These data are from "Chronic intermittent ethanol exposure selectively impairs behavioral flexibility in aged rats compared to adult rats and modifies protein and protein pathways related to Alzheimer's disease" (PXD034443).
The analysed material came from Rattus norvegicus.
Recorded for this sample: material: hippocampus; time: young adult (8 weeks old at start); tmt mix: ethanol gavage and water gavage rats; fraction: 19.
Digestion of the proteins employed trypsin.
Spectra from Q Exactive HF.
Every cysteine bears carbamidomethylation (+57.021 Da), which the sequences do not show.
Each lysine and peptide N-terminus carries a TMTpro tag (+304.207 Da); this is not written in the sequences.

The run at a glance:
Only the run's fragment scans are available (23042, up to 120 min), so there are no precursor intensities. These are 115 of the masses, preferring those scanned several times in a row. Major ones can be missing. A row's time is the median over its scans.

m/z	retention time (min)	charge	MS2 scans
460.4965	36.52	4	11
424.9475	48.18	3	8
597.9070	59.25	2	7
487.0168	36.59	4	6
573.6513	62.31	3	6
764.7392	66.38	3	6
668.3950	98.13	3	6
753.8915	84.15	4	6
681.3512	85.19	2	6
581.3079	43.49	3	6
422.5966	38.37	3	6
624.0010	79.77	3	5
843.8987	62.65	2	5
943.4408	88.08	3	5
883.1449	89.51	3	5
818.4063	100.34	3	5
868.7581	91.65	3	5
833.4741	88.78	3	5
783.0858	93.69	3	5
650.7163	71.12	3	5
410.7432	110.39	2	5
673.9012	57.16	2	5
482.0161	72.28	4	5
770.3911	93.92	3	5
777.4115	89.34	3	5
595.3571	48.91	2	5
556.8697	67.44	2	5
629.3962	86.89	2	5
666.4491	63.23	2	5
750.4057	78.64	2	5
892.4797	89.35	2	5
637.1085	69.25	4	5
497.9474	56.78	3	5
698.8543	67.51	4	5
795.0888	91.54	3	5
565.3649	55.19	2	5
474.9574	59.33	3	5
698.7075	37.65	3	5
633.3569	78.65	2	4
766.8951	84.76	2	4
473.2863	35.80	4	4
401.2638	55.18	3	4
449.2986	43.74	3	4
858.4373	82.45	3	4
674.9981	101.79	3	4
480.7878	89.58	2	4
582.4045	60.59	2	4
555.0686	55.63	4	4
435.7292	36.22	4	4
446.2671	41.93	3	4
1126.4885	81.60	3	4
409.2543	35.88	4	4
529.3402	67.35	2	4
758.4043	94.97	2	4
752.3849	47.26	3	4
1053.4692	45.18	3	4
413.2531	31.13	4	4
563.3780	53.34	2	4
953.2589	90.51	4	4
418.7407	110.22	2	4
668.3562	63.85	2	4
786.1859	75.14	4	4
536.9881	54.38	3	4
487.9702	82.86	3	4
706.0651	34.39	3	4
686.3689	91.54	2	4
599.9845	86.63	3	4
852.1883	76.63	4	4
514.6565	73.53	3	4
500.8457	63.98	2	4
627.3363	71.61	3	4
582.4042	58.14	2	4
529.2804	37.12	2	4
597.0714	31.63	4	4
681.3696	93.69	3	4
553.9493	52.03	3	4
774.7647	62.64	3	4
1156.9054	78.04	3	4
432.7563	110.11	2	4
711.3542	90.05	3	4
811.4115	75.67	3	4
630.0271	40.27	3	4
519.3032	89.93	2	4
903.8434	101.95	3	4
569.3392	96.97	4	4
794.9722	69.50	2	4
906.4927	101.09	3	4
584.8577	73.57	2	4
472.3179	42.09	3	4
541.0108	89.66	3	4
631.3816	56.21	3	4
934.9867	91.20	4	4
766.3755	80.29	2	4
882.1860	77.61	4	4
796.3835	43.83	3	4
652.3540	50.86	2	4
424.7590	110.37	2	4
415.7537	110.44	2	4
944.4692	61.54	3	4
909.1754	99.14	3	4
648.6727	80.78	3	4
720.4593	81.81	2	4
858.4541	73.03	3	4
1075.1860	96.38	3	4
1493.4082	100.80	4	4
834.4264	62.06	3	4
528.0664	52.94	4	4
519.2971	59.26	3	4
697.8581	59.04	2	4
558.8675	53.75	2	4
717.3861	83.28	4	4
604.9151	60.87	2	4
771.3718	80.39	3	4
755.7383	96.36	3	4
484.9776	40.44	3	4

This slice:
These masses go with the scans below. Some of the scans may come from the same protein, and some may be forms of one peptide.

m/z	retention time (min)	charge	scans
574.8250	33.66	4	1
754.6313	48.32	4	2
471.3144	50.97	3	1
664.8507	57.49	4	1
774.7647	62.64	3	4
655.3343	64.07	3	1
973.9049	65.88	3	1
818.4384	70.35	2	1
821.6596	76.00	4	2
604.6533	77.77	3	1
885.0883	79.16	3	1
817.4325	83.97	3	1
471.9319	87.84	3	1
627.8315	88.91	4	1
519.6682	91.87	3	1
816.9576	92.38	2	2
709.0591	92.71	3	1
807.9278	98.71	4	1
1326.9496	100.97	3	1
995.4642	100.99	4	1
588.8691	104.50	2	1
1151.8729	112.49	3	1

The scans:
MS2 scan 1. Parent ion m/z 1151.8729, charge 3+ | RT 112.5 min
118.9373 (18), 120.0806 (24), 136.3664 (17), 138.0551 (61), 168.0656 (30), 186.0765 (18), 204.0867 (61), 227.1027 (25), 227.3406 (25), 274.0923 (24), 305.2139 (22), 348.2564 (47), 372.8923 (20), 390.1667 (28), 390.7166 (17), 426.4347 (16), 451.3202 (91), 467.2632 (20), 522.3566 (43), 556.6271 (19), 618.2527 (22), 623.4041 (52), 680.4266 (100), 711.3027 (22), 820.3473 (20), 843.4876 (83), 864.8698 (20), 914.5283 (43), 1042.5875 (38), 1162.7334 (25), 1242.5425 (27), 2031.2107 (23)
Annotation: none
Best match: no confident match

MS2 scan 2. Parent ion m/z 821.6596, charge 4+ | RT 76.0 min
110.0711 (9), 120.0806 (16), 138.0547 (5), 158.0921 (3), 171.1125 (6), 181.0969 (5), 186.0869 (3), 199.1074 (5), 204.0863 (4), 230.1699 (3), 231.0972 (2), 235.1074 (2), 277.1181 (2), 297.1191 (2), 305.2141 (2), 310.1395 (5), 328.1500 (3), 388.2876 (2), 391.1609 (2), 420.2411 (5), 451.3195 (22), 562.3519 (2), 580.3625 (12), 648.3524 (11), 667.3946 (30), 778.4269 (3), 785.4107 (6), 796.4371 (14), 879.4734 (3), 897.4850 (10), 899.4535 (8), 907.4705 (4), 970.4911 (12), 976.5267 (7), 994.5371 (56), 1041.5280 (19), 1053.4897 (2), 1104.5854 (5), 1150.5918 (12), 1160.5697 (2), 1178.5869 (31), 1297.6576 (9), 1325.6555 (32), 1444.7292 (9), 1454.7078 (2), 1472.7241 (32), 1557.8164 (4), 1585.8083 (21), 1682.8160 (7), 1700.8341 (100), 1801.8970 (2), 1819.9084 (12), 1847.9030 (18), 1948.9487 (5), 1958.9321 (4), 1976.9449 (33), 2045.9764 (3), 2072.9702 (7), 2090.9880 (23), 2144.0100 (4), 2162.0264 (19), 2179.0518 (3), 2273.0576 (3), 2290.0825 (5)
Annotation: y1 (451.3195) | y2 (580.3625) | y3 (667.3946) | y4 (796.4371) | y5 (897.4850) | y6 (994.5371) | b1 (420.2411) | b3 (648.3524) | b4 (785.4107) | b5 (899.4535) | b6 (970.4911) | b7 (1041.5280) | b8 (1178.5869) | b9 (1325.6555) | b10 (1472.7241) | b11 (1585.8083) | b12 (1700.8341) | b13 (1847.9030) | b14 (1976.9449) | b15 (2090.9880) | b16 (2162.0264) | b17 (2290.0825) | y2-H2O (562.3519) | y4-H2O (778.4269) | y5-H2O (879.4734) | y6-H2O (976.5267) | y7-H2O (1104.5854) | b8-H2O (1160.5697) | b10-H2O (1454.7078) | b12-H2O (1682.8160) | b15-H2O (2072.9702) | b16-H2O (2144.0100) | b17-NH3 (2273.0576) | a8 (1150.5918) | a9 (1297.6576) | a10 (1444.7292) | a11 (1557.8164) | a13 (1819.9084) | a14 (1948.9487) | int NA-CO (158.0921) | int PT-CO (171.1125) | int PT-H2O (181.0969) | int NA (186.0869) | int PT (199.1074) | int TE (231.0972) | int FE (277.1181) | int PTE-H2O (310.1395) | int PTE (328.1500) | int FEN (391.1609) | imm(H) (110.0711) | imm(F) (120.0806) | whole tag (305.2141)
Best match: DIDHNAAHFFLDFENAQPTESEK
Assignment confidence: 0.99
Protein: Similar to 0910001A06Rik protein (Predicted), isoform CRA_b (Cyrib, A6HRP7)

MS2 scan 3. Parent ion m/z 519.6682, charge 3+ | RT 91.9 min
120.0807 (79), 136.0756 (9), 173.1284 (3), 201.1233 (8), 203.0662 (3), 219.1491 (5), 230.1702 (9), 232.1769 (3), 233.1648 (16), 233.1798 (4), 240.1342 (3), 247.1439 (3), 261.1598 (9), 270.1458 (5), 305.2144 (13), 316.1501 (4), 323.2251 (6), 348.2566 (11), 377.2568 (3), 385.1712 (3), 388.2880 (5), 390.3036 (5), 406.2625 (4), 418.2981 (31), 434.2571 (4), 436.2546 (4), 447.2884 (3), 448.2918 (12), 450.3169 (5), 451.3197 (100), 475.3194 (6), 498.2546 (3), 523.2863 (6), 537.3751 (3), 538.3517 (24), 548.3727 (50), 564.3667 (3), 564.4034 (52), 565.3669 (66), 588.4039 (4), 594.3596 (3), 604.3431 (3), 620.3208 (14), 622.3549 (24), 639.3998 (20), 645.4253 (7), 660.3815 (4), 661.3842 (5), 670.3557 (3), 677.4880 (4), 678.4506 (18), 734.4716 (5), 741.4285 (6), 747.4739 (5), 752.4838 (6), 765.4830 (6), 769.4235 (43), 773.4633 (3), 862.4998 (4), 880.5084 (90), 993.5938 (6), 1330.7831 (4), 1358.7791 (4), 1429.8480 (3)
Annotation: y1 (451.3197) | y2 (564.4034) | y3 (677.4880) | b1 (418.2981) | b2 (565.3669) | b3 (678.4506) | b4 (765.4830) | b5 (880.5084) | b6 (993.5938) | b4-H2O (747.4739) | b5-H2O (862.4998) | a1 (390.3036) | a2 (537.3751) | int IS-CO (173.1284) | int IS (201.1233) | int SD (203.0662) | int FI-CO (233.1648) | int FI (261.1598) | int ISD (316.1501) | imm(F) (120.0807) | whole tag (305.2144)
Best match: LFISDIIK
Assignment confidence: 0.99
Protein: Cytochrome P450 2J3 (Cyp2j3, P51590)

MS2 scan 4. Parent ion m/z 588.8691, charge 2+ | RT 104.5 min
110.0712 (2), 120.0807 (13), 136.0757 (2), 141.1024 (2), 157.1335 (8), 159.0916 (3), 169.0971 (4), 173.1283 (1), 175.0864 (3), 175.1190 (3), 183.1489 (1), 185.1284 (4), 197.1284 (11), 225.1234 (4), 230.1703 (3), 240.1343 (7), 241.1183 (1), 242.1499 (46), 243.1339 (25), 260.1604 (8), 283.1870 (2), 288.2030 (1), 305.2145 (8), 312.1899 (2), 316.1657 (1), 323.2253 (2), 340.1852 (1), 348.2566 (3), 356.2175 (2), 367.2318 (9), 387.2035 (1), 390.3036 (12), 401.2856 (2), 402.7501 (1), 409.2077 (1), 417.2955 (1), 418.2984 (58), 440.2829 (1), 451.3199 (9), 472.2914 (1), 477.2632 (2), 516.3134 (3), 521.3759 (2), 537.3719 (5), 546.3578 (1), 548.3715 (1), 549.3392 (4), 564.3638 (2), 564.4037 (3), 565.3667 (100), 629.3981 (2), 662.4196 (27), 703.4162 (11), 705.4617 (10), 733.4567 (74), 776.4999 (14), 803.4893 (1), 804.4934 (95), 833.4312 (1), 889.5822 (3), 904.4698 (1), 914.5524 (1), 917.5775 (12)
Annotation: y2 (260.1604) | b1 (418.2984) | b2 (565.3667) | b3 (662.4196) | b4 (733.4567) | b5 (804.4934) | b6 (917.5775) | y2-H2O (242.1499) | y2-NH3 (243.1339) | y3-NH3 (356.2175) | a1 (390.3036) | a2 (537.3719) | a4 (705.4617) | a5 (776.4999) | a6 (889.5822) | int PA-CO (141.1024) | int AL-CO (157.1335) | int PA (169.0971) | int AL (185.1284) | int PAA (240.1343) | int FPA (316.1657) | int FPAA (387.2035) | imm(F) (120.0807) | whole tag (305.2145)
Best match: IFPAALQL
Assignment confidence: 0.99
Protein: Trifunctional purine biosynthetic protein adenosine-3 (Gart, A6JLG8)

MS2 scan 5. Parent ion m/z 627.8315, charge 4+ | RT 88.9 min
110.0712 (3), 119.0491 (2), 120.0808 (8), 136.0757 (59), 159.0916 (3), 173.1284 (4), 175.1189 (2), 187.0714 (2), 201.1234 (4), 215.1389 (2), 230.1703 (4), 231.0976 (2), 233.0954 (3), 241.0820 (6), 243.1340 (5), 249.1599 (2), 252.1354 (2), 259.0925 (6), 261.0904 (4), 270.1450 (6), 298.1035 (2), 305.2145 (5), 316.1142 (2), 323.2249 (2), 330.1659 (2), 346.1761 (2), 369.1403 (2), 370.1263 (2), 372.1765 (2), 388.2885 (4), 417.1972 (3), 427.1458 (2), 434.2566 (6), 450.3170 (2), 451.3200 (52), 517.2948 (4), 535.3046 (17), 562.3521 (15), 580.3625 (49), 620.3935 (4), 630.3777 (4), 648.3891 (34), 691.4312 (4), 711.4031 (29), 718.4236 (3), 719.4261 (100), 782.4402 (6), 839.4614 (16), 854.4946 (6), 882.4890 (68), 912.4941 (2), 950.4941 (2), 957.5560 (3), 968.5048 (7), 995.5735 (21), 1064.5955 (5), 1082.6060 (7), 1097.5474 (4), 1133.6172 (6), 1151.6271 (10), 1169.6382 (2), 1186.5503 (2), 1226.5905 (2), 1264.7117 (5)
Annotation: y1 (451.3200) | y2 (580.3625) | y3 (711.4031) | y4 (782.4402) | y5 (839.4614) | y6 (968.5048) | y7 (1097.5474) | y8 (1226.5905) | b1 (434.2566) | b2 (535.3046) | b3 (648.3891) | b4 (719.4261) | b5 (882.4890) | b6 (995.5735) | b7 (1082.6060) | b8 (1169.6382) | y2-H2O (562.3521) | y6-H2O (950.4941) | b2-H2O (517.2948) | b3-H2O (630.3777) | b7-H2O (1064.5955) | b8-H2O (1151.6271) | b9-H2O (1264.7117) | a3 (620.3935) | a4 (691.4312) | a5 (854.4946) | int LS-CO (173.1284) | int EG (187.0714) | int LS (201.1234) | int TL (215.1389) | int EE-CO (231.0976) | int ME-CO (233.0954) | int EE-H2O (241.0820) | int LE (243.1340) | int EE (259.0925) | int ME (261.0904) | int EEG-H2O (298.1035) | int EEG (316.1142) | int SLE (330.1659) | int LEE (372.1765) | int SSLE (417.1972) | imm(Y) (136.0757) | whole tag (305.2145)
Best match: ETLAYLSSLEEEGAMEK
Assignment confidence: 0.99
Protein: Huntingtin interacting protein 1 (Hip1, A0ABK0LGQ7)

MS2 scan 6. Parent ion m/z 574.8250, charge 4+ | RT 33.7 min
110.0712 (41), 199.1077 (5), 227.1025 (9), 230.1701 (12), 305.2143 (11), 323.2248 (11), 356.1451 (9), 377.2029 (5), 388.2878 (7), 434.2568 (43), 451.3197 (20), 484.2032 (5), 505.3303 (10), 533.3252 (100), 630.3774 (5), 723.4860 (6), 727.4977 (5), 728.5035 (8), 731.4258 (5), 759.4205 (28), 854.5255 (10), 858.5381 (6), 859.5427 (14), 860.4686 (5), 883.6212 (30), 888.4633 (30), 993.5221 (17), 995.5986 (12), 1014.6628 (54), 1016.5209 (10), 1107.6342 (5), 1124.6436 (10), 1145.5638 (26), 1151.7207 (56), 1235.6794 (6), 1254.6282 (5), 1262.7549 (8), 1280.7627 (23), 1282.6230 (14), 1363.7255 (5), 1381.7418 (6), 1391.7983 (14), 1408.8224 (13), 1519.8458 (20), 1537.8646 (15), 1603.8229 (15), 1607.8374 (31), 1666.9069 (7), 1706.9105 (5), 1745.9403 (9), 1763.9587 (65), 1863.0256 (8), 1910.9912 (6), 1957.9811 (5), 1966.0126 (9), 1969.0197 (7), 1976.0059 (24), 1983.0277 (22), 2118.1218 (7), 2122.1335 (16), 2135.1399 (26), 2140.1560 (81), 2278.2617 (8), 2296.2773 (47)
Annotation: y1 (451.3197) | y2 (883.6212) | y3 (1014.6628) | y4 (1151.7207) | y5 (1280.7627) | y6 (1408.8224) | y7 (1537.8646) | y8 (1666.9069) | y9 (1763.9587) | y10 (1863.0256) | b1 (434.2568) | b2 (533.3252) | b3 (630.3774) | b4 (759.4205) | b5 (888.4633) | b6 (1016.5209) | b7 (1145.5638) | b8 (1282.6230) | y5-H2O (1262.7549) | y6-NH3 (1391.7983) | y7-H2O (1519.8458) | y9-H2O (1745.9403) | a2 (505.3303) | a4 (731.4258) | a5 (860.4686) | a8 (1254.6282) | prec (2296.2773) | int PE-CO (199.1077) | int PE (227.1025) | int PEE (356.1451) | int PEEQ (484.2032) | imm(H) (110.0712) | whole tag (305.2143)
Best match: EVPEEQEHMKK
Assignment confidence: 0.99
Protein: 1-acylglycerol-3-phosphate O-acyltransferase 5 (Agpat5, A0ABK0M2Y8)

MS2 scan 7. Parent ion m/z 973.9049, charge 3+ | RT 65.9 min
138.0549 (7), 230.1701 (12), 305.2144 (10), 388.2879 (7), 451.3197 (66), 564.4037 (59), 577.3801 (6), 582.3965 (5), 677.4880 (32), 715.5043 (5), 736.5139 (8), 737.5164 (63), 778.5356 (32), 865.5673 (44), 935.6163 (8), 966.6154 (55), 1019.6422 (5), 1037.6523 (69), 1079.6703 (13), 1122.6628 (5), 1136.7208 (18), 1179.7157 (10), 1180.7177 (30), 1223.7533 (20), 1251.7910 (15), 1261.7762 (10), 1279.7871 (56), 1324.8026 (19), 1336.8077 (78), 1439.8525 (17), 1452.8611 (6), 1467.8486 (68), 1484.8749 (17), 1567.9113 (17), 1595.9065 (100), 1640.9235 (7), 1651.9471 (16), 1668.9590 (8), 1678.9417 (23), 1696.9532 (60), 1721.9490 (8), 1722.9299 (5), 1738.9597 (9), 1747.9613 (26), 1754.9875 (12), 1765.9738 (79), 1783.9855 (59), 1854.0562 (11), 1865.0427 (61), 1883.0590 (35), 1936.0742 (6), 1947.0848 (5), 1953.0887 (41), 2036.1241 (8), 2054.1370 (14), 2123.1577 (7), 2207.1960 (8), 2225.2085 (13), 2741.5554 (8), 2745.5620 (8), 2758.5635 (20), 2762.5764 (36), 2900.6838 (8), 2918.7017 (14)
Annotation: y1 (451.3197) | y2 (564.4037) | y3 (677.4880) | y4 (778.5356) | y5 (865.5673) | y6 (966.6154) | y7 (1037.6523) | y8 (1136.7208) | y9 (1223.7533) | y10 (1324.8026) | y11 (1452.8611) | y13 (1640.9235) | b1 (737.5164) | b3 (935.6163) | b5 (1079.6703) | b6 (1180.7177) | b7 (1279.7871) | b8 (1336.8077) | b9 (1467.8486) | b10 (1595.9065) | b11 (1696.9532) | b12 (1783.9855) | b13 (1883.0590) | y7-H2O (1019.6422) | b7-H2O (1261.7762) | b11-H2O (1678.9417) | b12-H2O (1765.9738) | b13-H2O (1865.0427) | b14-H2O (1936.0742) | b17-H2O (2225.2085) | a7 (1251.7910) | a9 (1439.8525) | a10 (1567.9113) | a11 (1668.9590) | whole tag (305.2144)
Best match: KPTGSTVGMQTSVATSTLLK
Assignment confidence: 0.99
Protein: Diphosphomevalonate decarboxylase (Mvd, Q62967)

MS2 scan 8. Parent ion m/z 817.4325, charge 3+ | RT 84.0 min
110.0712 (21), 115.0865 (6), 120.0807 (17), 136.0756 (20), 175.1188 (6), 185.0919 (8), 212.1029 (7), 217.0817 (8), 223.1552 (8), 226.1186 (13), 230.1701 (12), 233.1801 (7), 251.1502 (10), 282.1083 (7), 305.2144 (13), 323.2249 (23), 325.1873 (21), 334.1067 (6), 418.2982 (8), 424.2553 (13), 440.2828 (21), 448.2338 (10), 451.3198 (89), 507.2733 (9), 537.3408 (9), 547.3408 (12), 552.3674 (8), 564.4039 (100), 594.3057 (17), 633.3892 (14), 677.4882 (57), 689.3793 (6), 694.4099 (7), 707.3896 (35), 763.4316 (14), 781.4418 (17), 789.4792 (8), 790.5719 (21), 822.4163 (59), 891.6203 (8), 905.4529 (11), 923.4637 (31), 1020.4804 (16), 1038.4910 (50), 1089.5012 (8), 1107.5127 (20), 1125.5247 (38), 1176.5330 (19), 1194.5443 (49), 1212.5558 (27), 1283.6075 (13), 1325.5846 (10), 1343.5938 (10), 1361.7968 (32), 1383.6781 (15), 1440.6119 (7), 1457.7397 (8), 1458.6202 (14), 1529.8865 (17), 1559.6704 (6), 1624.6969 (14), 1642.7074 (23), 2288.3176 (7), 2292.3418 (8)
Annotation: y1 (451.3198) | y2 (564.4039) | y3 (677.4882) | y4 (790.5719) | y5 (891.6203) | b2 (507.2733) | b3 (594.3057) | b4 (707.3896) | b5 (822.4163) | b6 (923.4637) | b7 (1038.4910) | b8 (1125.5247) | b9 (1212.5558) | b10 (1343.5938) | b11 (1458.6202) | b12 (1559.6704) | b4-H2O (689.3793) | b6-H2O (905.4529) | b7-H2O (1020.4804) | b8-H2O (1107.5127) | b9-H2O (1194.5443) | b10-H2O (1325.5846) | b11-H2O (1440.6119) | b13-H2O (1642.7074) | int DT (217.0817) | int SMD (334.1067) | whole tag (305.2144)
Best match: SDSLDTDSSMDTTLILK
Assignment confidence: 0.99
Protein: Centrosomal protein 170 (Cep170, A0A0G2K315)

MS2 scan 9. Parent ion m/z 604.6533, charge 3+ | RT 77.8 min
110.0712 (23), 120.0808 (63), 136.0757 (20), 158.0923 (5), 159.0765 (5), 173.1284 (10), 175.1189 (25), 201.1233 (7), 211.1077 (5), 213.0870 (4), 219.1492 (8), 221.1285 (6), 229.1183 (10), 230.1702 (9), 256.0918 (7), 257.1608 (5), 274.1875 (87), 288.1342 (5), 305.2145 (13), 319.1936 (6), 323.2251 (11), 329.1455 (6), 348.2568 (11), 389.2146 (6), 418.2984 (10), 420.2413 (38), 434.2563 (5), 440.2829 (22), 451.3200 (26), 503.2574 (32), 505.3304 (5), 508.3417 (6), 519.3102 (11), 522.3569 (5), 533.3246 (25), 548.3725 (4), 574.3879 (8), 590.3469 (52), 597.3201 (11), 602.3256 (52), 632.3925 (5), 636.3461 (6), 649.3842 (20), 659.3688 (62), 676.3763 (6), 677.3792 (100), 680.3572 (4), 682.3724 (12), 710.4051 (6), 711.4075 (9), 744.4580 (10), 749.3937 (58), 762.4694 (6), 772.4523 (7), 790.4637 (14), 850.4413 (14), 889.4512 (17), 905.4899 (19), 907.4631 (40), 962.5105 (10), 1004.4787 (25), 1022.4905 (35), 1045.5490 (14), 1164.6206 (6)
Annotation: y1 (175.1189) | y2 (274.1875) | y3 (389.2146) | y4 (503.2574) | y5 (602.3256) | y6 (749.3937) | y7 (850.4413) | y8 (907.4631) | y9 (1022.4905) | b1 (420.2413) | b2 (533.3246) | b3 (590.3469) | b4 (677.3792) | b5 (790.4637) | b6 (905.4899) | b7 (962.5105) | y1-NH3 (158.0923) | y2-NH3 (257.1608) | y8-H2O (889.4512) | y9-H2O (1004.4787) | b4-H2O (659.3688) | b5-H2O (772.4523) | b8-H2O (1045.5490) | a2 (505.3304) | a4 (649.3842) | a5 (762.4694) | int GT (159.0765) | int SL-CO (173.1284) | int SL (201.1233) | int LN[Deamidated] (229.1183) | int VND (329.1455) | imm(F) (120.0808) | whole tag (305.2145)
Best match: DLGSLN[Deamidated]GTFVNDVR
Assignment confidence: 0.99
Protein: Centrosomal protein 170 (Cep170, A0A0G2K315)

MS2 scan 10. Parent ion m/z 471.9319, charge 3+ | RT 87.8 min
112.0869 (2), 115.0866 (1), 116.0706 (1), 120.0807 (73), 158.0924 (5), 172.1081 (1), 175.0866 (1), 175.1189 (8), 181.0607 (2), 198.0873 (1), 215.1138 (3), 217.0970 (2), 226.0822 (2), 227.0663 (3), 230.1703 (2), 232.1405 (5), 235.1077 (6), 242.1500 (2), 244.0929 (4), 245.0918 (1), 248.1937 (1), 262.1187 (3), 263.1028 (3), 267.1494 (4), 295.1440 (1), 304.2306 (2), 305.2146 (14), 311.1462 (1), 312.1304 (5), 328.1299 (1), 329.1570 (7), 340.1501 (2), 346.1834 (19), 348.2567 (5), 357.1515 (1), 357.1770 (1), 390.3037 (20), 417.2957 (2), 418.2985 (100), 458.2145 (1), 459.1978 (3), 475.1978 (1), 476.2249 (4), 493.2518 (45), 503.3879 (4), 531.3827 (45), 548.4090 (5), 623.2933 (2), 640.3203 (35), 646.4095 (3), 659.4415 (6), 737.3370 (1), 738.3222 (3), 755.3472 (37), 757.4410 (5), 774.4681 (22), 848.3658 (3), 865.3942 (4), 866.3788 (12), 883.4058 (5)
Annotation: y1 (175.1189) | y2 (232.1405) | y3 (346.1834) | y4 (493.2518) | y5 (640.3203) | y6 (755.3472) | y7 (883.4058) | b1 (418.2985) | b2 (531.3827) | b3 (659.4415) | b4 (774.4681) | y1-NH3 (158.0924) | y2-NH3 (215.1138) | y3-NH3 (329.1570) | y4-NH3 (476.2249) | y5-NH3 (623.2933) | y6-H2O (737.3370) | y6-NH3 (738.3222) | y7-H2O (865.3942) | y7-NH3 (866.3788) | b4-NH3 (757.4410) | a1 (390.3037) | a2 (503.3879) | int DF-CO (235.1077) | int LQ (242.1500) | int QD (244.0929) | int FN (262.1187) | int DF (263.1028) | int FF-CO (267.1494) | int FF (295.1440) | int LQD (357.1770) | imm(R-NH3) (112.0869) | imm(F) (120.0807) | whole tag (305.2146)
Best match: LLQDFFNGR
Assignment confidence: 0.99
Protein: Heat shock 70 kDa protein 1B (Hspa1b, P0DMW1)

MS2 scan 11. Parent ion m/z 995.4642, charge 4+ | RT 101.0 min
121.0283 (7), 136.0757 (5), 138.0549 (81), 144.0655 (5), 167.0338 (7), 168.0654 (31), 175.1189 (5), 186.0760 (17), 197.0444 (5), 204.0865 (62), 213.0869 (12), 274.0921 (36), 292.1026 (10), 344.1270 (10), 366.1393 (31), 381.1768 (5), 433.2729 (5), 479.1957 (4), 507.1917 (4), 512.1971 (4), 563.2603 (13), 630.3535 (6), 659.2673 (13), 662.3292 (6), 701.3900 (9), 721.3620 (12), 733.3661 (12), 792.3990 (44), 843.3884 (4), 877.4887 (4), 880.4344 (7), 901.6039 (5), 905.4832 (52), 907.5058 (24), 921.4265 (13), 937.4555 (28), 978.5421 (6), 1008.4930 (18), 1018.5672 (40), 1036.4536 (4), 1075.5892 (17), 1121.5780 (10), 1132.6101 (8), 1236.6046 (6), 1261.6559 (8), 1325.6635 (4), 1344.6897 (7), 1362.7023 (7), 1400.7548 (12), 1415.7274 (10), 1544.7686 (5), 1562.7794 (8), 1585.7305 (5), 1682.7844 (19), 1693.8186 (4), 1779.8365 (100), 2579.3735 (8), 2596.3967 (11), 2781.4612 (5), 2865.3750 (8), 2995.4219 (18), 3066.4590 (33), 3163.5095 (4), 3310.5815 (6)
Annotation: y1 (175.1189) | y5 (563.2603) | y6 (662.3292) | y7 (733.3661) | y8 (880.4344) | y9 (937.4555) | y10 (1008.4930) | y11 (1121.5780) | y12 (1236.6046) | y15 (1585.7305) | y16 (1682.7844) | y17 (1779.8365) | b1 (433.2729) | b4 (721.3620) | b5 (792.3990) | b6 (905.4832) | b7 (1018.5672) | b8 (1075.5892) | b9 (1132.6101) | b10 (1261.6559) | b11 (1362.7023) | b13 (1562.7794) | b14 (1693.8186) | b11-H2O (1344.6897) | b12-H2O (1415.7274) | b13-H2O (1544.7686) | a6 (877.4887) | int PD (213.0869) | int MPD (344.1270) | int PPGE (381.1768) | int PDMY (507.1917) | int PPGEYD (659.2673) | imm(Y) (136.0757)
Best match: QAGCALLGGETAEMPDMYPPGEYDLAGFAVGAMER
Assignment confidence: 0.99
Protein: Trifunctional purine biosynthetic protein adenosine-3 (Gart, A6JLG8)

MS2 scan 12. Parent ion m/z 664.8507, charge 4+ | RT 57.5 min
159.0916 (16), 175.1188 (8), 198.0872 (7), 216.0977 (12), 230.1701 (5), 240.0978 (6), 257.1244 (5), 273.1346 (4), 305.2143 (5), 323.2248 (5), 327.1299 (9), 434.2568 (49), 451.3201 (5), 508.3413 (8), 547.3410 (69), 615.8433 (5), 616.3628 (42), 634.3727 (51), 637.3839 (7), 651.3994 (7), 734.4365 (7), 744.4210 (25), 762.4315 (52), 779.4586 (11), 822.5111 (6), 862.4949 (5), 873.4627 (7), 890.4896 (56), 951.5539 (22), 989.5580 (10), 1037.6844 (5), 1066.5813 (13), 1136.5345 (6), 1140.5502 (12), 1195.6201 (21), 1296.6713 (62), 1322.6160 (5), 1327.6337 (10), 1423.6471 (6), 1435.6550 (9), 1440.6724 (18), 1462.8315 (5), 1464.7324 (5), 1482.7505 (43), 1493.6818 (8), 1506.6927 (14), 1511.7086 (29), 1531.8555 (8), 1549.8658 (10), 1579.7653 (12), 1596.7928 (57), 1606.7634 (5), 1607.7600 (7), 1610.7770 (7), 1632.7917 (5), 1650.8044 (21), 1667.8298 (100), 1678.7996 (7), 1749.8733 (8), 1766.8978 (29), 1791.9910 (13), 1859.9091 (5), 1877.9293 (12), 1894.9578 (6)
Annotation: y1 (175.1188) | y4 (822.5111) | y5 (951.5539) | y6 (1066.5813) | y7 (1195.6201) | y8 (1296.6713) | y9 (1482.7505) | y10 (1596.7928) | y11 (1667.8298) | y12 (1766.8978) | y13 (1894.9578) | b1 (434.2568) | b2 (547.3410) | b3 (634.3727) | b4 (762.4315) | b5 (890.4896) | b6 (989.5580) | y9-H2O (1464.7324) | y10-NH3 (1579.7653) | y11-NH3 (1650.8044) | y12-NH3 (1749.8733) | y13-NH3 (1877.9293) | b3-H2O (616.3628) | b4-H2O (744.4210) | b5-NH3 (873.4627) | a4 (734.4365) | a5 (862.4949) | int SQ-H2O (198.0872) | int SQ (216.0977) | int QQ (257.1244) | imm(W) (159.0916) | whole tag (305.2143)
Best match: EISQQVANWTEDENTKR
Assignment confidence: 0.99
Protein: Polyamine oxidase (Paox, A0A8I6AEP5)

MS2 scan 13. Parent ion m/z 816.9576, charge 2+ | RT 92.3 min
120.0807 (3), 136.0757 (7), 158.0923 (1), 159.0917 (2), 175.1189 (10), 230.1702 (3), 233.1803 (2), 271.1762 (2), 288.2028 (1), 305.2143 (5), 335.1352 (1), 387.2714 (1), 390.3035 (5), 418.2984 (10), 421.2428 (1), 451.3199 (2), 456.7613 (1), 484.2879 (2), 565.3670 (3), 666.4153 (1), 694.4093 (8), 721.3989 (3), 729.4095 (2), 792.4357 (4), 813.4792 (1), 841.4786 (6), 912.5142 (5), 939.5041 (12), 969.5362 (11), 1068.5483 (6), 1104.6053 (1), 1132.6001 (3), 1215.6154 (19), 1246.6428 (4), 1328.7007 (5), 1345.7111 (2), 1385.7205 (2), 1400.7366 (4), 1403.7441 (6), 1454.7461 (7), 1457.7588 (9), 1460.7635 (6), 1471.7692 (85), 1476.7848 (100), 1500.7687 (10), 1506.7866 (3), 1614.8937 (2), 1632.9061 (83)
Annotation: y1 (175.1189) | y2 (288.2028) | y3 (387.2714) | y6 (721.3989) | y7 (792.4357) | y8 (939.5041) | y9 (1068.5483) | y10 (1215.6154) | b1 (418.2984) | b2 (565.3670) | b3 (694.4093) | b4 (841.4786) | b5 (912.5142) | b6 (969.5362) | b7 (1132.6001) | b8 (1246.6428) | b9 (1345.7111) | y1-NH3 (158.0923) | y2-NH3 (271.1762) | y4-NH3 (484.2879) | a1 (390.3035) | a3 (666.4153) | a4 (813.4792) | a7 (1104.6053) | prec (1632.9061) | int GYN (335.1352) | imm(F) (120.0807) | imm(Y) (136.0757) | whole tag (305.2143)
Best match: LFEFAGYNVLR
Assignment confidence: 0.99
Protein: Arginine--tRNA ligase, cytoplasmic (Rars1, P40329)

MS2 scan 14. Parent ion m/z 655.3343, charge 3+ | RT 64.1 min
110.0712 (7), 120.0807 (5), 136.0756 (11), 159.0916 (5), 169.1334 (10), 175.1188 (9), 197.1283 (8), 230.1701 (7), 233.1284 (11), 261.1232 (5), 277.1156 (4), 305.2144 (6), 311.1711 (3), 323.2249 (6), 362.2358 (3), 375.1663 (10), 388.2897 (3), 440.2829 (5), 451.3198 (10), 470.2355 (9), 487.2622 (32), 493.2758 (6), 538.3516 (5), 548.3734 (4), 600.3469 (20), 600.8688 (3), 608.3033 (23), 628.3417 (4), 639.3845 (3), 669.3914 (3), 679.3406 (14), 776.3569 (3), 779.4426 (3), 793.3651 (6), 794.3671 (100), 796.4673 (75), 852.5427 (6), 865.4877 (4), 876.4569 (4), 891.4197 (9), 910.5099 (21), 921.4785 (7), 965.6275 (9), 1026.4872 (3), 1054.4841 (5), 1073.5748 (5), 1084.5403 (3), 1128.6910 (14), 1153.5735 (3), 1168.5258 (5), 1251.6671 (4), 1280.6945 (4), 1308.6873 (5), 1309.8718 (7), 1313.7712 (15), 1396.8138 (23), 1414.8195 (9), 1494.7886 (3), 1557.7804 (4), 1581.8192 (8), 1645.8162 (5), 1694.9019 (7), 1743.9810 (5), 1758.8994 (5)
Annotation: y1 (175.1188) | y4 (487.2622) | y5 (600.3469) | y7 (796.4673) | y8 (910.5099) | y9 (1073.5748) | b1 (362.2358) | b2 (493.2758) | b3 (608.3033) | b4 (679.3406) | b5 (794.3671) | b6 (891.4197) | b7 (1054.4841) | b8 (1168.5258) | y4-NH3 (470.2355) | y7-NH3 (779.4426) | y14-NH3^2+ (793.3651) | b5-H2O (776.3569) | a7 (1026.4872) | int PV-CO (169.1334) | int PV (197.1283) | int PY-CO (233.1284) | int PY (261.1232) | int NPV (311.1711) | int PYN (375.1663) | imm(Y) (136.0756) | whole tag (305.2144)
Best match: GMDADPYNPVLPTNR
Assignment confidence: 0.99
Protein: RNA polymerase II-associated protein 3 (Rpap3, Q68FQ7)

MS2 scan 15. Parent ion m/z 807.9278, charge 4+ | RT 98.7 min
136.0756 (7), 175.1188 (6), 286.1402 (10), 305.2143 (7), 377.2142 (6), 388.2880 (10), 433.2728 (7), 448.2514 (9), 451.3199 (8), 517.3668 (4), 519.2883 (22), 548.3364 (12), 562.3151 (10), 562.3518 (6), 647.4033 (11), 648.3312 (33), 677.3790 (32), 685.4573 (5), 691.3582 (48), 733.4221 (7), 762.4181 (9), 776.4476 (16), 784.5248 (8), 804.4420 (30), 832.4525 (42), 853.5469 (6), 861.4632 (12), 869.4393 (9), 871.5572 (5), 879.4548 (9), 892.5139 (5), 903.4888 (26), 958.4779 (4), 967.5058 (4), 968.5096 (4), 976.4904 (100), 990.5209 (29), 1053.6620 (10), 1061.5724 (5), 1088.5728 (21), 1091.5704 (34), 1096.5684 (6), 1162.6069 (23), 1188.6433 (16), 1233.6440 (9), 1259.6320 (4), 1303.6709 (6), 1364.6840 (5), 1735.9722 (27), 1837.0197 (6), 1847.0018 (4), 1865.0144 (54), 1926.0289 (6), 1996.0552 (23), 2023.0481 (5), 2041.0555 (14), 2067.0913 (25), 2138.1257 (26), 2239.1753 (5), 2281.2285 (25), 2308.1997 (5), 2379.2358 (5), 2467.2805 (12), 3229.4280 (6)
Annotation: y1 (175.1188) | y3 (377.2142) | y4 (448.2514) | y5 (519.2883) | y6 (648.3312) | y8 (832.4525) | y9 (903.4888) | y10 (990.5209) | y11 (1091.5704) | y12 (1162.6069) | y13 (1233.6440) | y14 (1364.6840) | y16 (1926.0289) | y17 (2041.0555) | b1 (433.2728) | b2 (562.3151) | b3 (691.3582) | b4 (804.4420) | b5 (861.4632) | b6 (976.4904) | b8 (1188.6433) | b9 (1303.6709) | b10 (1735.9722) | b11 (1865.0144) | b12 (1996.0552) | b13 (2067.0913) | b14 (2138.1257) | b15 (2239.1753) | y17-H2O (2023.0481) | b6-H2O (958.4779) | b11-H2O (1847.0018) | b16-H2O (2308.1997) | b17-H2O (2379.2358) | a4 (776.4476) | a11 (1837.0197) | int LGD (286.1402) | int DK (548.3364) | int KE (562.3518) | int VDK (647.4033) | int DKE (677.3790) | whole tag (305.2143)
Best match: QEELGDLVDKEMAATSAAIEAATTR
Assignment confidence: 0.99
Protein: Huntingtin interacting protein 1 (Hip1, A0ABK0LGQ7)

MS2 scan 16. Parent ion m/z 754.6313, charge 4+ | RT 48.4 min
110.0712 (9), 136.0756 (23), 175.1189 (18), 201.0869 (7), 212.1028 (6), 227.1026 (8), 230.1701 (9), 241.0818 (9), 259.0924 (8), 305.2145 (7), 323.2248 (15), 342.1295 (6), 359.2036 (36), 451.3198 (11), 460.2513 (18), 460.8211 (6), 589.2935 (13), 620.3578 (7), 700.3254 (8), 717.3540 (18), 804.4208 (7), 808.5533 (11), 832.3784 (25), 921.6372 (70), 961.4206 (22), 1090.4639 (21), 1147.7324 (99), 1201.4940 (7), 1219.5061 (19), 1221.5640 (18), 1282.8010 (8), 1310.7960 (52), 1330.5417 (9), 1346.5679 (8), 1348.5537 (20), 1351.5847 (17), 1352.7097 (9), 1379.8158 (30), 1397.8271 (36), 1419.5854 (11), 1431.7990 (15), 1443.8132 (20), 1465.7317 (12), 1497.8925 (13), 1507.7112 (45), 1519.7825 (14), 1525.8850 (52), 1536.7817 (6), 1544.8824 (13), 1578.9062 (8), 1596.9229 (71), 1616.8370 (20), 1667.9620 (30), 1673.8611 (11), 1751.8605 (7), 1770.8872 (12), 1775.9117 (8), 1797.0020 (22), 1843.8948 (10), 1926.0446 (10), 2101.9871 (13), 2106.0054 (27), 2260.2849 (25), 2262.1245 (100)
Annotation: y1 (175.1189) | y3 (359.2036) | y4 (460.2513) | y5 (589.2935) | y6 (717.3540) | y7 (832.3784) | y8 (961.4206) | y9 (1090.4639) | y10 (1219.5061) | y11 (1348.5537) | y12 (1419.5854) | b2 (808.5533) | b3 (921.6372) | b5 (1147.7324) | b6 (1310.7960) | b7 (1397.8271) | b8 (1525.8850) | b9 (1596.9229) | b10 (1667.9620) | b11 (1797.0020) | b12 (1926.0446) | y6-NH3 (700.3254) | y10-H2O (1201.4940) | y11-H2O (1330.5417) | b7-H2O (1379.8158) | b9-H2O (1578.9062) | a6 (1282.8010) | a8 (1497.8925) | int AE (201.0869) | int PE (227.1026) | int EE-H2O (241.0818) | int EE (259.0924) | imm(Y) (136.0756) | whole tag (305.2145)
Best match: AKLPEYSQAAEEEEDQETPSR
Assignment confidence: 0.99
Protein: Apoptotic chromatin condensation inducer in the nucleus (Acin1, E9PST5)

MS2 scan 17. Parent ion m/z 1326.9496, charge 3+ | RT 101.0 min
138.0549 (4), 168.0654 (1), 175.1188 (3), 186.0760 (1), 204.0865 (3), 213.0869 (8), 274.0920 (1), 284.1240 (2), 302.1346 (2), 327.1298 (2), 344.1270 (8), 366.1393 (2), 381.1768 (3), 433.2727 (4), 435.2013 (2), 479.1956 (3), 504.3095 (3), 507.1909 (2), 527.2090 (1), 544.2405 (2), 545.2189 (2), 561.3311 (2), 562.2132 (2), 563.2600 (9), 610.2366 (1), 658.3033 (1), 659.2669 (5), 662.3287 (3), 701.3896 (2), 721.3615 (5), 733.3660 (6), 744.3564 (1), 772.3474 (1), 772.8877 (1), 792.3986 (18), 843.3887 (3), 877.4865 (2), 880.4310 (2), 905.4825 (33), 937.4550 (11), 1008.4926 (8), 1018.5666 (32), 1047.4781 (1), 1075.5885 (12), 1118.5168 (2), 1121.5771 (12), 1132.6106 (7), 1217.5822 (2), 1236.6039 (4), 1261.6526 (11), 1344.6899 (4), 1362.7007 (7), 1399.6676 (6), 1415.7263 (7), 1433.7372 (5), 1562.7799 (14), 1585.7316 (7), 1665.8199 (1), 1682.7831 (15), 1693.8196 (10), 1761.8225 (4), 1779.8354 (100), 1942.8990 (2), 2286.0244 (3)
Same neutral mass as scan 11, at another charge and at about the same time. The peaks in common include scan 11's y8, y9, y10, y11, y12, y15, y16 and y17.
Annotation: y1 (175.1188) | y3 (435.2013) | y5 (563.2600) | y6 (662.3287) | y7 (733.3660) | y8 (880.4310) | y9 (937.4550) | y10 (1008.4926) | y11 (1121.5771) | y12 (1236.6039) | y13 (1399.6676) | y15 (1585.7316) | y16 (1682.7831) | y17 (1779.8354) | y18 (1942.8990) | y21 (2286.0244) | b1 (433.2727) | b2 (504.3095) | b3 (561.3311) | b4 (721.3615) | b5 (792.3986) | b6 (905.4825) | b7 (1018.5666) | b8 (1075.5885) | b9 (1132.6106) | b10 (1261.6526) | b11 (1362.7007) | b12 (1433.7372) | b13 (1562.7799) | b14 (1693.8196) | y17-H2O (1761.8225) | b11-H2O (1344.6899) | b12-H2O (1415.7263) | a6 (877.4865) | a14 (1665.8199) | int PD (213.0869) | int PGE (284.1240) | int ETA (302.1346) | int MPD (344.1270) | int PPGE (381.1768) | int PDMY (507.1909) | int PPGEY (544.2405) | int PGEYD (562.2132) | int PPGEYD (659.2669)
Best match: QAGCALLGGETAEMPDMYPPGEYDLAGFAVGAMER
Assignment confidence: 0.99
Protein: Trifunctional purine biosynthetic protein adenosine-3 (Gart, A6JLG8)

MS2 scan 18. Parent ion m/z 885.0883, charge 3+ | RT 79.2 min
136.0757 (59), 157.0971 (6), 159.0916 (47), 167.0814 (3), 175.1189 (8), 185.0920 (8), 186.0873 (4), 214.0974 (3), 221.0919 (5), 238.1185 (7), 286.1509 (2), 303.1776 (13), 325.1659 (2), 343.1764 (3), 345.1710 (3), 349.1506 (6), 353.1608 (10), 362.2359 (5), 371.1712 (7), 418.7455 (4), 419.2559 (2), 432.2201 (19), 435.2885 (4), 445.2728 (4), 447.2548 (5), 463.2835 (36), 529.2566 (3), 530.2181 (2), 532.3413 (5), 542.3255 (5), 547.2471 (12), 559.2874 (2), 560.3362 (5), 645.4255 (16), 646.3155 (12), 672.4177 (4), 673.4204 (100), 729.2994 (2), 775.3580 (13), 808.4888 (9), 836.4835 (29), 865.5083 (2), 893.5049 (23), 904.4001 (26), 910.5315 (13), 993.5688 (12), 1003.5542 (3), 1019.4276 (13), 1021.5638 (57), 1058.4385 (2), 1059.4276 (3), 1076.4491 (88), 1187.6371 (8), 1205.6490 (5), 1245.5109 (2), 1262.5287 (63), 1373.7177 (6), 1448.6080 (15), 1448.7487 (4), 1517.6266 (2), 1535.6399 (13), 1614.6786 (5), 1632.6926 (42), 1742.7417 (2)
Annotation: y1 (175.1189) | y2 (303.1776) | y3 (432.2201) | y4 (547.2471) | y5 (646.3155) | y6 (775.3580) | y7 (904.4001) | y8 (1019.4276) | y9 (1076.4491) | y10 (1262.5287) | y11 (1448.6080) | y12 (1535.6399) | y13 (1632.6926) | b1 (362.2359) | b2 (463.2835) | b3 (560.3362) | b4 (673.4204) | b5 (836.4835) | b6 (893.5049) | b7 (1021.5638) | b9 (1205.6490) | y2-NH3 (286.1509) | y4-NH3 (530.2181) | y9-H2O (1058.4385) | y9-NH3 (1059.4276) | y10-NH3 (1245.5109) | y12-H2O (1517.6266) | y13-H2O (1614.6786) | y14-H2O (1742.7417) | b2-H2O (445.2728) | b3-H2O (542.3255) | b7-H2O (1003.5542) | b9-H2O (1187.6371) | b10-H2O (1373.7177) | a2 (435.2885) | a3 (532.3413) | a4 (645.4255) | a5 (808.4888) | a6 (865.5083) | a7 (993.5688) | int PS-CO (157.0971) | int PS-H2O (167.0814) | int PS (185.0920) | int GQ (186.0873) | int YG (221.0919) | int YGQ (349.1506) | int PSW-H2O (353.1608) | int PSW (371.1712) | int PLYGQ (559.2874) | int PSWWGD (729.2994) | imm(Y) (136.0757) | imm(W) (159.0916)
Best match: GTPLYGQPSWWGDEEVDEQR
Assignment confidence: 0.99
Protein: Centrosomal protein 170 (Cep170, A0A0G2K315)

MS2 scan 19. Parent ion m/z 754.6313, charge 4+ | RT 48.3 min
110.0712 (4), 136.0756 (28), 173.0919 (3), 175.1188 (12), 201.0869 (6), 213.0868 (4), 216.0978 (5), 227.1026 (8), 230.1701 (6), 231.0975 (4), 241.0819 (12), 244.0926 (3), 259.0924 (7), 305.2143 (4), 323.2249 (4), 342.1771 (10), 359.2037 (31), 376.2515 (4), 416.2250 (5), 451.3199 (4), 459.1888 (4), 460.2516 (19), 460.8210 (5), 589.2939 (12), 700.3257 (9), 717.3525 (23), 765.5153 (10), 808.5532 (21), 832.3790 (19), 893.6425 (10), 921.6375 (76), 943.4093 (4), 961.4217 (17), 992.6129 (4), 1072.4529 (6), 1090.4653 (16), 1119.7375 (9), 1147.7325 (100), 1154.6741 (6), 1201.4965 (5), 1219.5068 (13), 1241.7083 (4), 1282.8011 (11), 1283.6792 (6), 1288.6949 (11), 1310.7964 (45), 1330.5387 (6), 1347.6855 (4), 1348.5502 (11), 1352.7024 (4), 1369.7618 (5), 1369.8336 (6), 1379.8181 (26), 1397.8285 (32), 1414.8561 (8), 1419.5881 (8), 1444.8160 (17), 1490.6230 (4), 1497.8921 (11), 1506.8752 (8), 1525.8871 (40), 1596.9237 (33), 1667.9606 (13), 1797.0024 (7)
The same precursor as scan 16 and at about the same time. The peaks in common include that scan's y5, y6, y7, y8, y9, y10, y11 and y12.
Annotation: y1 (175.1188) | y3 (359.2037) | y4 (460.2516) | y5 (589.2939) | y6 (717.3525) | y7 (832.3790) | y8 (961.4217) | y9 (1090.4653) | y10 (1219.5068) | y11 (1348.5502) | y12 (1419.5881) | y13 (1490.6230) | b1 (376.2515) | b2 (808.5532) | b3 (921.6375) | b5 (1147.7325) | b6 (1310.7964) | b7 (1397.8285) | b8 (1525.8871) | b9 (1596.9237) | b10 (1667.9606) | b11 (1797.0024) | y3-NH3 (342.1771) | y6-NH3 (700.3257) | y8-H2O (943.4093) | y9-H2O (1072.4529) | y10-H2O (1201.4965) | y11-H2O (1330.5387) | b7-H2O (1379.8181) | a3 (893.6425) | a5 (1119.7375) | a6 (1282.8011) | a7 (1369.8336) | a8 (1497.8921) | int AE-CO (173.0919) | int AE (201.0869) | int ET-H2O (213.0868) | int SQ (216.0978) | int PE (227.1026) | int ET (231.0975) | int EE-H2O (241.0819) | int DQ (244.0926) | int EE (259.0924) | imm(Y) (136.0756) | whole tag (305.2143)
Best match: AKLPEYSQAAEEEEDQETPSR
Assignment confidence: 0.99
Protein: Apoptotic chromatin condensation inducer in the nucleus (Acin1, E9PST5)

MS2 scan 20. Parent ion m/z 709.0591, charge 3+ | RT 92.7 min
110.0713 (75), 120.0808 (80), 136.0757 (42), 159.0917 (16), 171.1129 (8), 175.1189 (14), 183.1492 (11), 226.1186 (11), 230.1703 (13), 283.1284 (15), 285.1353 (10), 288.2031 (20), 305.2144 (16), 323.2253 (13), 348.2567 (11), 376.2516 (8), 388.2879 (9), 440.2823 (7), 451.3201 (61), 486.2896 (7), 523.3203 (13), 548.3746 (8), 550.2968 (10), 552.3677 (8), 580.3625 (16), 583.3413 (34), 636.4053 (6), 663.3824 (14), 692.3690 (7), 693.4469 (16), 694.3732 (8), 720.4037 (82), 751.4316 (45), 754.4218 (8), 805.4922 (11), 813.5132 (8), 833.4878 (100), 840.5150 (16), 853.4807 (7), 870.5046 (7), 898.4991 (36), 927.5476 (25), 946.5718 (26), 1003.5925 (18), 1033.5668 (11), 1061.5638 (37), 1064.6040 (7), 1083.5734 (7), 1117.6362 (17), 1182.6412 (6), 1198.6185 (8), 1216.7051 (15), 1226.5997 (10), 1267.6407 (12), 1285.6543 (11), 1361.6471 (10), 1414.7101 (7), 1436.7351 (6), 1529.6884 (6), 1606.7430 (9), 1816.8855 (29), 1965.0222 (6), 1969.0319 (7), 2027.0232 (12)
Annotation: y1 (451.3201) | y2 (580.3625) | y3 (693.4469) | y4 (840.5150) | y5 (927.5476) | y6 (1064.6040) | b1 (376.2516) | b2 (523.3203) | b3 (636.4053) | b4 (751.4316) | b5 (898.4991) | b6 (1061.5638) | b7 (1198.6185) | b8 (1285.6543) | b8-H2O (1267.6407) | b9-H2O (1414.7101) | a1 (348.2567) | a5 (870.5046) | a6 (1033.5668) | imm(H) (110.0713) | imm(F) (120.0808) | imm(Y) (136.0757) | whole tag (305.2144)
Best match: AFLDFYHSFLEK
Assignment confidence: 0.99
Protein: Rho guanine nucleotide exchange factor 1 (Arhgef1, Q9Z1I6)

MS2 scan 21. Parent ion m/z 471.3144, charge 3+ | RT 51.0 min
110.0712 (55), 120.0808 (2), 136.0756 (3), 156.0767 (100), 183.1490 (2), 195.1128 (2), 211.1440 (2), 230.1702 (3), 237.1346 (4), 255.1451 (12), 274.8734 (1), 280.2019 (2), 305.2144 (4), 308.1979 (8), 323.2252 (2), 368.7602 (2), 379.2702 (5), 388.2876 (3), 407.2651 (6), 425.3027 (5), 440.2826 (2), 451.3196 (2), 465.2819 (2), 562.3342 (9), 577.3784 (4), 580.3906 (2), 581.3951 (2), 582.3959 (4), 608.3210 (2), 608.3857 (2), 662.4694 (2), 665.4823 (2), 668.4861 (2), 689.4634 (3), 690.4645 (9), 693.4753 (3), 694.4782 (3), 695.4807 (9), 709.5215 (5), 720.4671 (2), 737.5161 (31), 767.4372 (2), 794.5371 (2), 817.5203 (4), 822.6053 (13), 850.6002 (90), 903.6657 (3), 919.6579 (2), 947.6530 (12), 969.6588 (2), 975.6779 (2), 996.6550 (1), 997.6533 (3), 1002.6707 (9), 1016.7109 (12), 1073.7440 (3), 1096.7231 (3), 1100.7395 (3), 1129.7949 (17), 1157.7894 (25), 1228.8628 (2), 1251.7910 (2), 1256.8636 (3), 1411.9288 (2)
Annotation: y1 (156.0767) | y2 (255.1451) | y4 (465.2819) | y5 (562.3342) | b1 (737.5161) | b2 (850.6002) | b3 (947.6530) | b5 (1157.7894) | b6 (1256.8636) | y2-H2O (237.1346) | a1 (709.5215) | a2 (822.6053) | a3 (919.6579) | a5 (1129.7949) | a6 (1228.8628) | prec (1411.9288) | int IP-CO (183.1490) | int PP (195.1128) | int IP (211.1440) | int IPP (308.1979) | int PPLV (407.2651) | imm(H) (110.0712) | whole tag (305.2144)
Best match: KIPPLVH
Assignment confidence: 0.85
Other possibilities: other (prob. 0.15)
Protein: Centrosomal protein 170 (Cep170, A0A0G2K315)

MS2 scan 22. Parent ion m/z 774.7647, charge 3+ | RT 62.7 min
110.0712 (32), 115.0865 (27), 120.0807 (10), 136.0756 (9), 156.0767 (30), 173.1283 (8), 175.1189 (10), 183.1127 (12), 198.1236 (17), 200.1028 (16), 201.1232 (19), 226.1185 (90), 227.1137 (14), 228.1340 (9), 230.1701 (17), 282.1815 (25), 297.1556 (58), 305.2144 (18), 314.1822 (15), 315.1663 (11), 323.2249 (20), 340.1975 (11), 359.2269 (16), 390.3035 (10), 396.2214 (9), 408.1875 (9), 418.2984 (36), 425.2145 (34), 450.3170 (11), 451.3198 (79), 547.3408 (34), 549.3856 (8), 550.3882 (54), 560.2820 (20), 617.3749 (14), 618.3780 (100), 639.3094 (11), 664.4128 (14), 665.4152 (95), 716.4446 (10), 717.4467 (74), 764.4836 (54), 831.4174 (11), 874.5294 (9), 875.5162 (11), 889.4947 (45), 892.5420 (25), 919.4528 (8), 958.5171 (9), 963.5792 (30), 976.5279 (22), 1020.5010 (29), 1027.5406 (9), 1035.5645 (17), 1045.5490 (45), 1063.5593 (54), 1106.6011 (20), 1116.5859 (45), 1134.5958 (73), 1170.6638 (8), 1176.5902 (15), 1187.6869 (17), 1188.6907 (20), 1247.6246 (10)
Annotation: y1 (451.3198) | y2 (550.3882) | y3 (665.4152) | y4 (764.4836) | y5 (892.5420) | y6 (963.5792) | y8 (1188.6907) | b1 (418.2984) | b2 (547.3408) | b3 (618.3780) | b4 (717.4467) | b6 (889.4947) | b7 (976.5279) | b8 (1063.5593) | b9 (1134.5958) | y5-H2O (874.5294) | y5-NH3 (875.5162) | b7-H2O (958.5171) | b8-H2O (1045.5490) | b9-H2O (1116.5859) | a1 (390.3035) | a8 (1035.5645) | a9 (1106.6011) | int PQ-CO (198.1236) | int QA (200.1028) | int PQ (226.1185) | int QV (228.1340) | int APQ (297.1556) | int PQAQ (425.2145) | int PQAQVD (639.3094) | whole tag (305.2144)
Best match: IEAVGDSSAPQAQVDVK
Assignment confidence: 0.99
Protein: RNA polymerase II-associated protein 3 (Rpap3, Q68FQ7)

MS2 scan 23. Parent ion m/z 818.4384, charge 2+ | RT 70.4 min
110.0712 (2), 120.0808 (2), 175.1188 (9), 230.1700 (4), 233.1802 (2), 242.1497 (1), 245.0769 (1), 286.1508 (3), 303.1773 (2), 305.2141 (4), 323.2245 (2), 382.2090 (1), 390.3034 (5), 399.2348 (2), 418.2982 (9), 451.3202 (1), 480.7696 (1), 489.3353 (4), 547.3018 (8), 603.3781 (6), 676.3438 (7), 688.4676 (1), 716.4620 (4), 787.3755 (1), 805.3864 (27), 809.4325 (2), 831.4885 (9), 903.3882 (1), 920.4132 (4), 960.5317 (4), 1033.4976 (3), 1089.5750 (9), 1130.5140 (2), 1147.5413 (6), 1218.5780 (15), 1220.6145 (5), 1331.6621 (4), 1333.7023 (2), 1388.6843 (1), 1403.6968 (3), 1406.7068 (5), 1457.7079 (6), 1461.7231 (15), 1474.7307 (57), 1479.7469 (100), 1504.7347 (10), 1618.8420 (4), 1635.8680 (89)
Annotation: y1 (175.1188) | y2 (303.1773) | y4 (547.3018) | y5 (676.3438) | y6 (805.3864) | y7 (920.4132) | y8 (1033.4976) | y9 (1147.5413) | y10 (1218.5780) | b1 (418.2982) | b2 (489.3353) | b3 (603.3781) | b4 (716.4620) | b5 (831.4885) | b6 (960.5317) | b7 (1089.5750) | b8 (1220.6145) | b9 (1333.7023) | y2-NH3 (286.1508) | y3-NH3 (399.2348) | y6-H2O (787.3755) | y7-NH3 (903.3882) | y9-NH3 (1130.5140) | a1 (390.3034) | a4 (688.4676) | prec-H2O^2+ (809.4325) | prec (1635.8680) | whole tag (305.2141)
Best match: LANIDEEMLQR
Assignment confidence: 0.99
Protein: Arginine--tRNA ligase, cytoplasmic (Rars1, P40329)

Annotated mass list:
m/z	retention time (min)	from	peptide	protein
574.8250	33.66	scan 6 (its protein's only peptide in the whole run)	EVPEEQEHMKK	Agpat5 (rests on one peptide)
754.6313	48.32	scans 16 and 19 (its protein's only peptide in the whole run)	AKLPEYSQAAEEEEDQETPSR	Acin1 (rests on one peptide)
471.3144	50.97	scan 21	KIPPLVH	Cep170
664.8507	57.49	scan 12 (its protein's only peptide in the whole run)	EISQQVANWTEDENTKR	Paox (rests on one peptide)
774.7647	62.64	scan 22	IEAVGDSSAPQAQVDVK	Rpap3
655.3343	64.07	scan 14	GMDADPYNPVLPTNR	Rpap3
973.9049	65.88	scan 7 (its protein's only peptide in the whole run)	KPTGSTVGMQTSVATSTLLK	Mvd (rests on one peptide)
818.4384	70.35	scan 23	LANIDEEMLQR	Rars1
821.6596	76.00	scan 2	DIDHNAAHFFLDFENAQPTESEK	Cyrib
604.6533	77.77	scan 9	DLGSLN[Deamidated]GTFVNDVR	Cep170
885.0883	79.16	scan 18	GTPLYGQPSWWGDEEVDEQR	Cep170
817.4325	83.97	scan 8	SDSLDTDSSMDTTLILK	Cep170
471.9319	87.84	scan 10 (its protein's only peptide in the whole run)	LLQDFFNGR	Hspa1b (rests on one peptide)
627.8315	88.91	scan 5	ETLAYLSSLEEEGAMEK	Hip1
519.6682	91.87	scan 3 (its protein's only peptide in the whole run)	LFISDIIK	Cyp2j3 (rests on one peptide)
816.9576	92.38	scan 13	LFEFAGYNVLR	Rars1
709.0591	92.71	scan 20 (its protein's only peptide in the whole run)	AFLDFYHSFLEK	Arhgef1 (rests on one peptide)
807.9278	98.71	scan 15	QEELGDLVDKEMAATSAAIEAATTR	Hip1
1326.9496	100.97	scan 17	QAGCALLGGETAEMPDMYPPGEYDLAGFAVGAMER	Gart
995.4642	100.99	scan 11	QAGCALLGGETAEMPDMYPPGEYDLAGFAVGAMER	Gart
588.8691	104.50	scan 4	IFPAALQL	Gart
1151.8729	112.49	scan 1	unlabelled	-

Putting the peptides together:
- Scans 4, 11 and 17: 2 peptides of Trifunctional purine biosynthetic protein adenosine-3 (Gart, A6JLG8). These scans cover residues 561-595 and 983-990 of its 1010 residues.
- Scans 5 and 15: 2 peptides of Huntingtin interacting protein 1 (Hip1, A0ABK0LGQ7). These scans cover residues 743-759 and 788-812 of its 1049 residues.
- Scans 8, 9, 18 and 21: 4 peptides of Centrosomal protein 170 (Cep170, A0A0G2K315). These scans cover residues 59-72, 172-191, 932-948 and 1429-1435 of its 1650 residues.
- Scans 13 and 23: 2 peptides of Arginine--tRNA ligase, cytoplasmic (Rars1, P40329). These scans cover residues 224-234 and 547-557 of its 660 residues.
- Scans 14 and 22: 2 peptides of RNA polymerase II-associated protein 3 (Rpap3, Q68FQ7). These scans cover residues 159-173 and 492-508 of its 659 residues.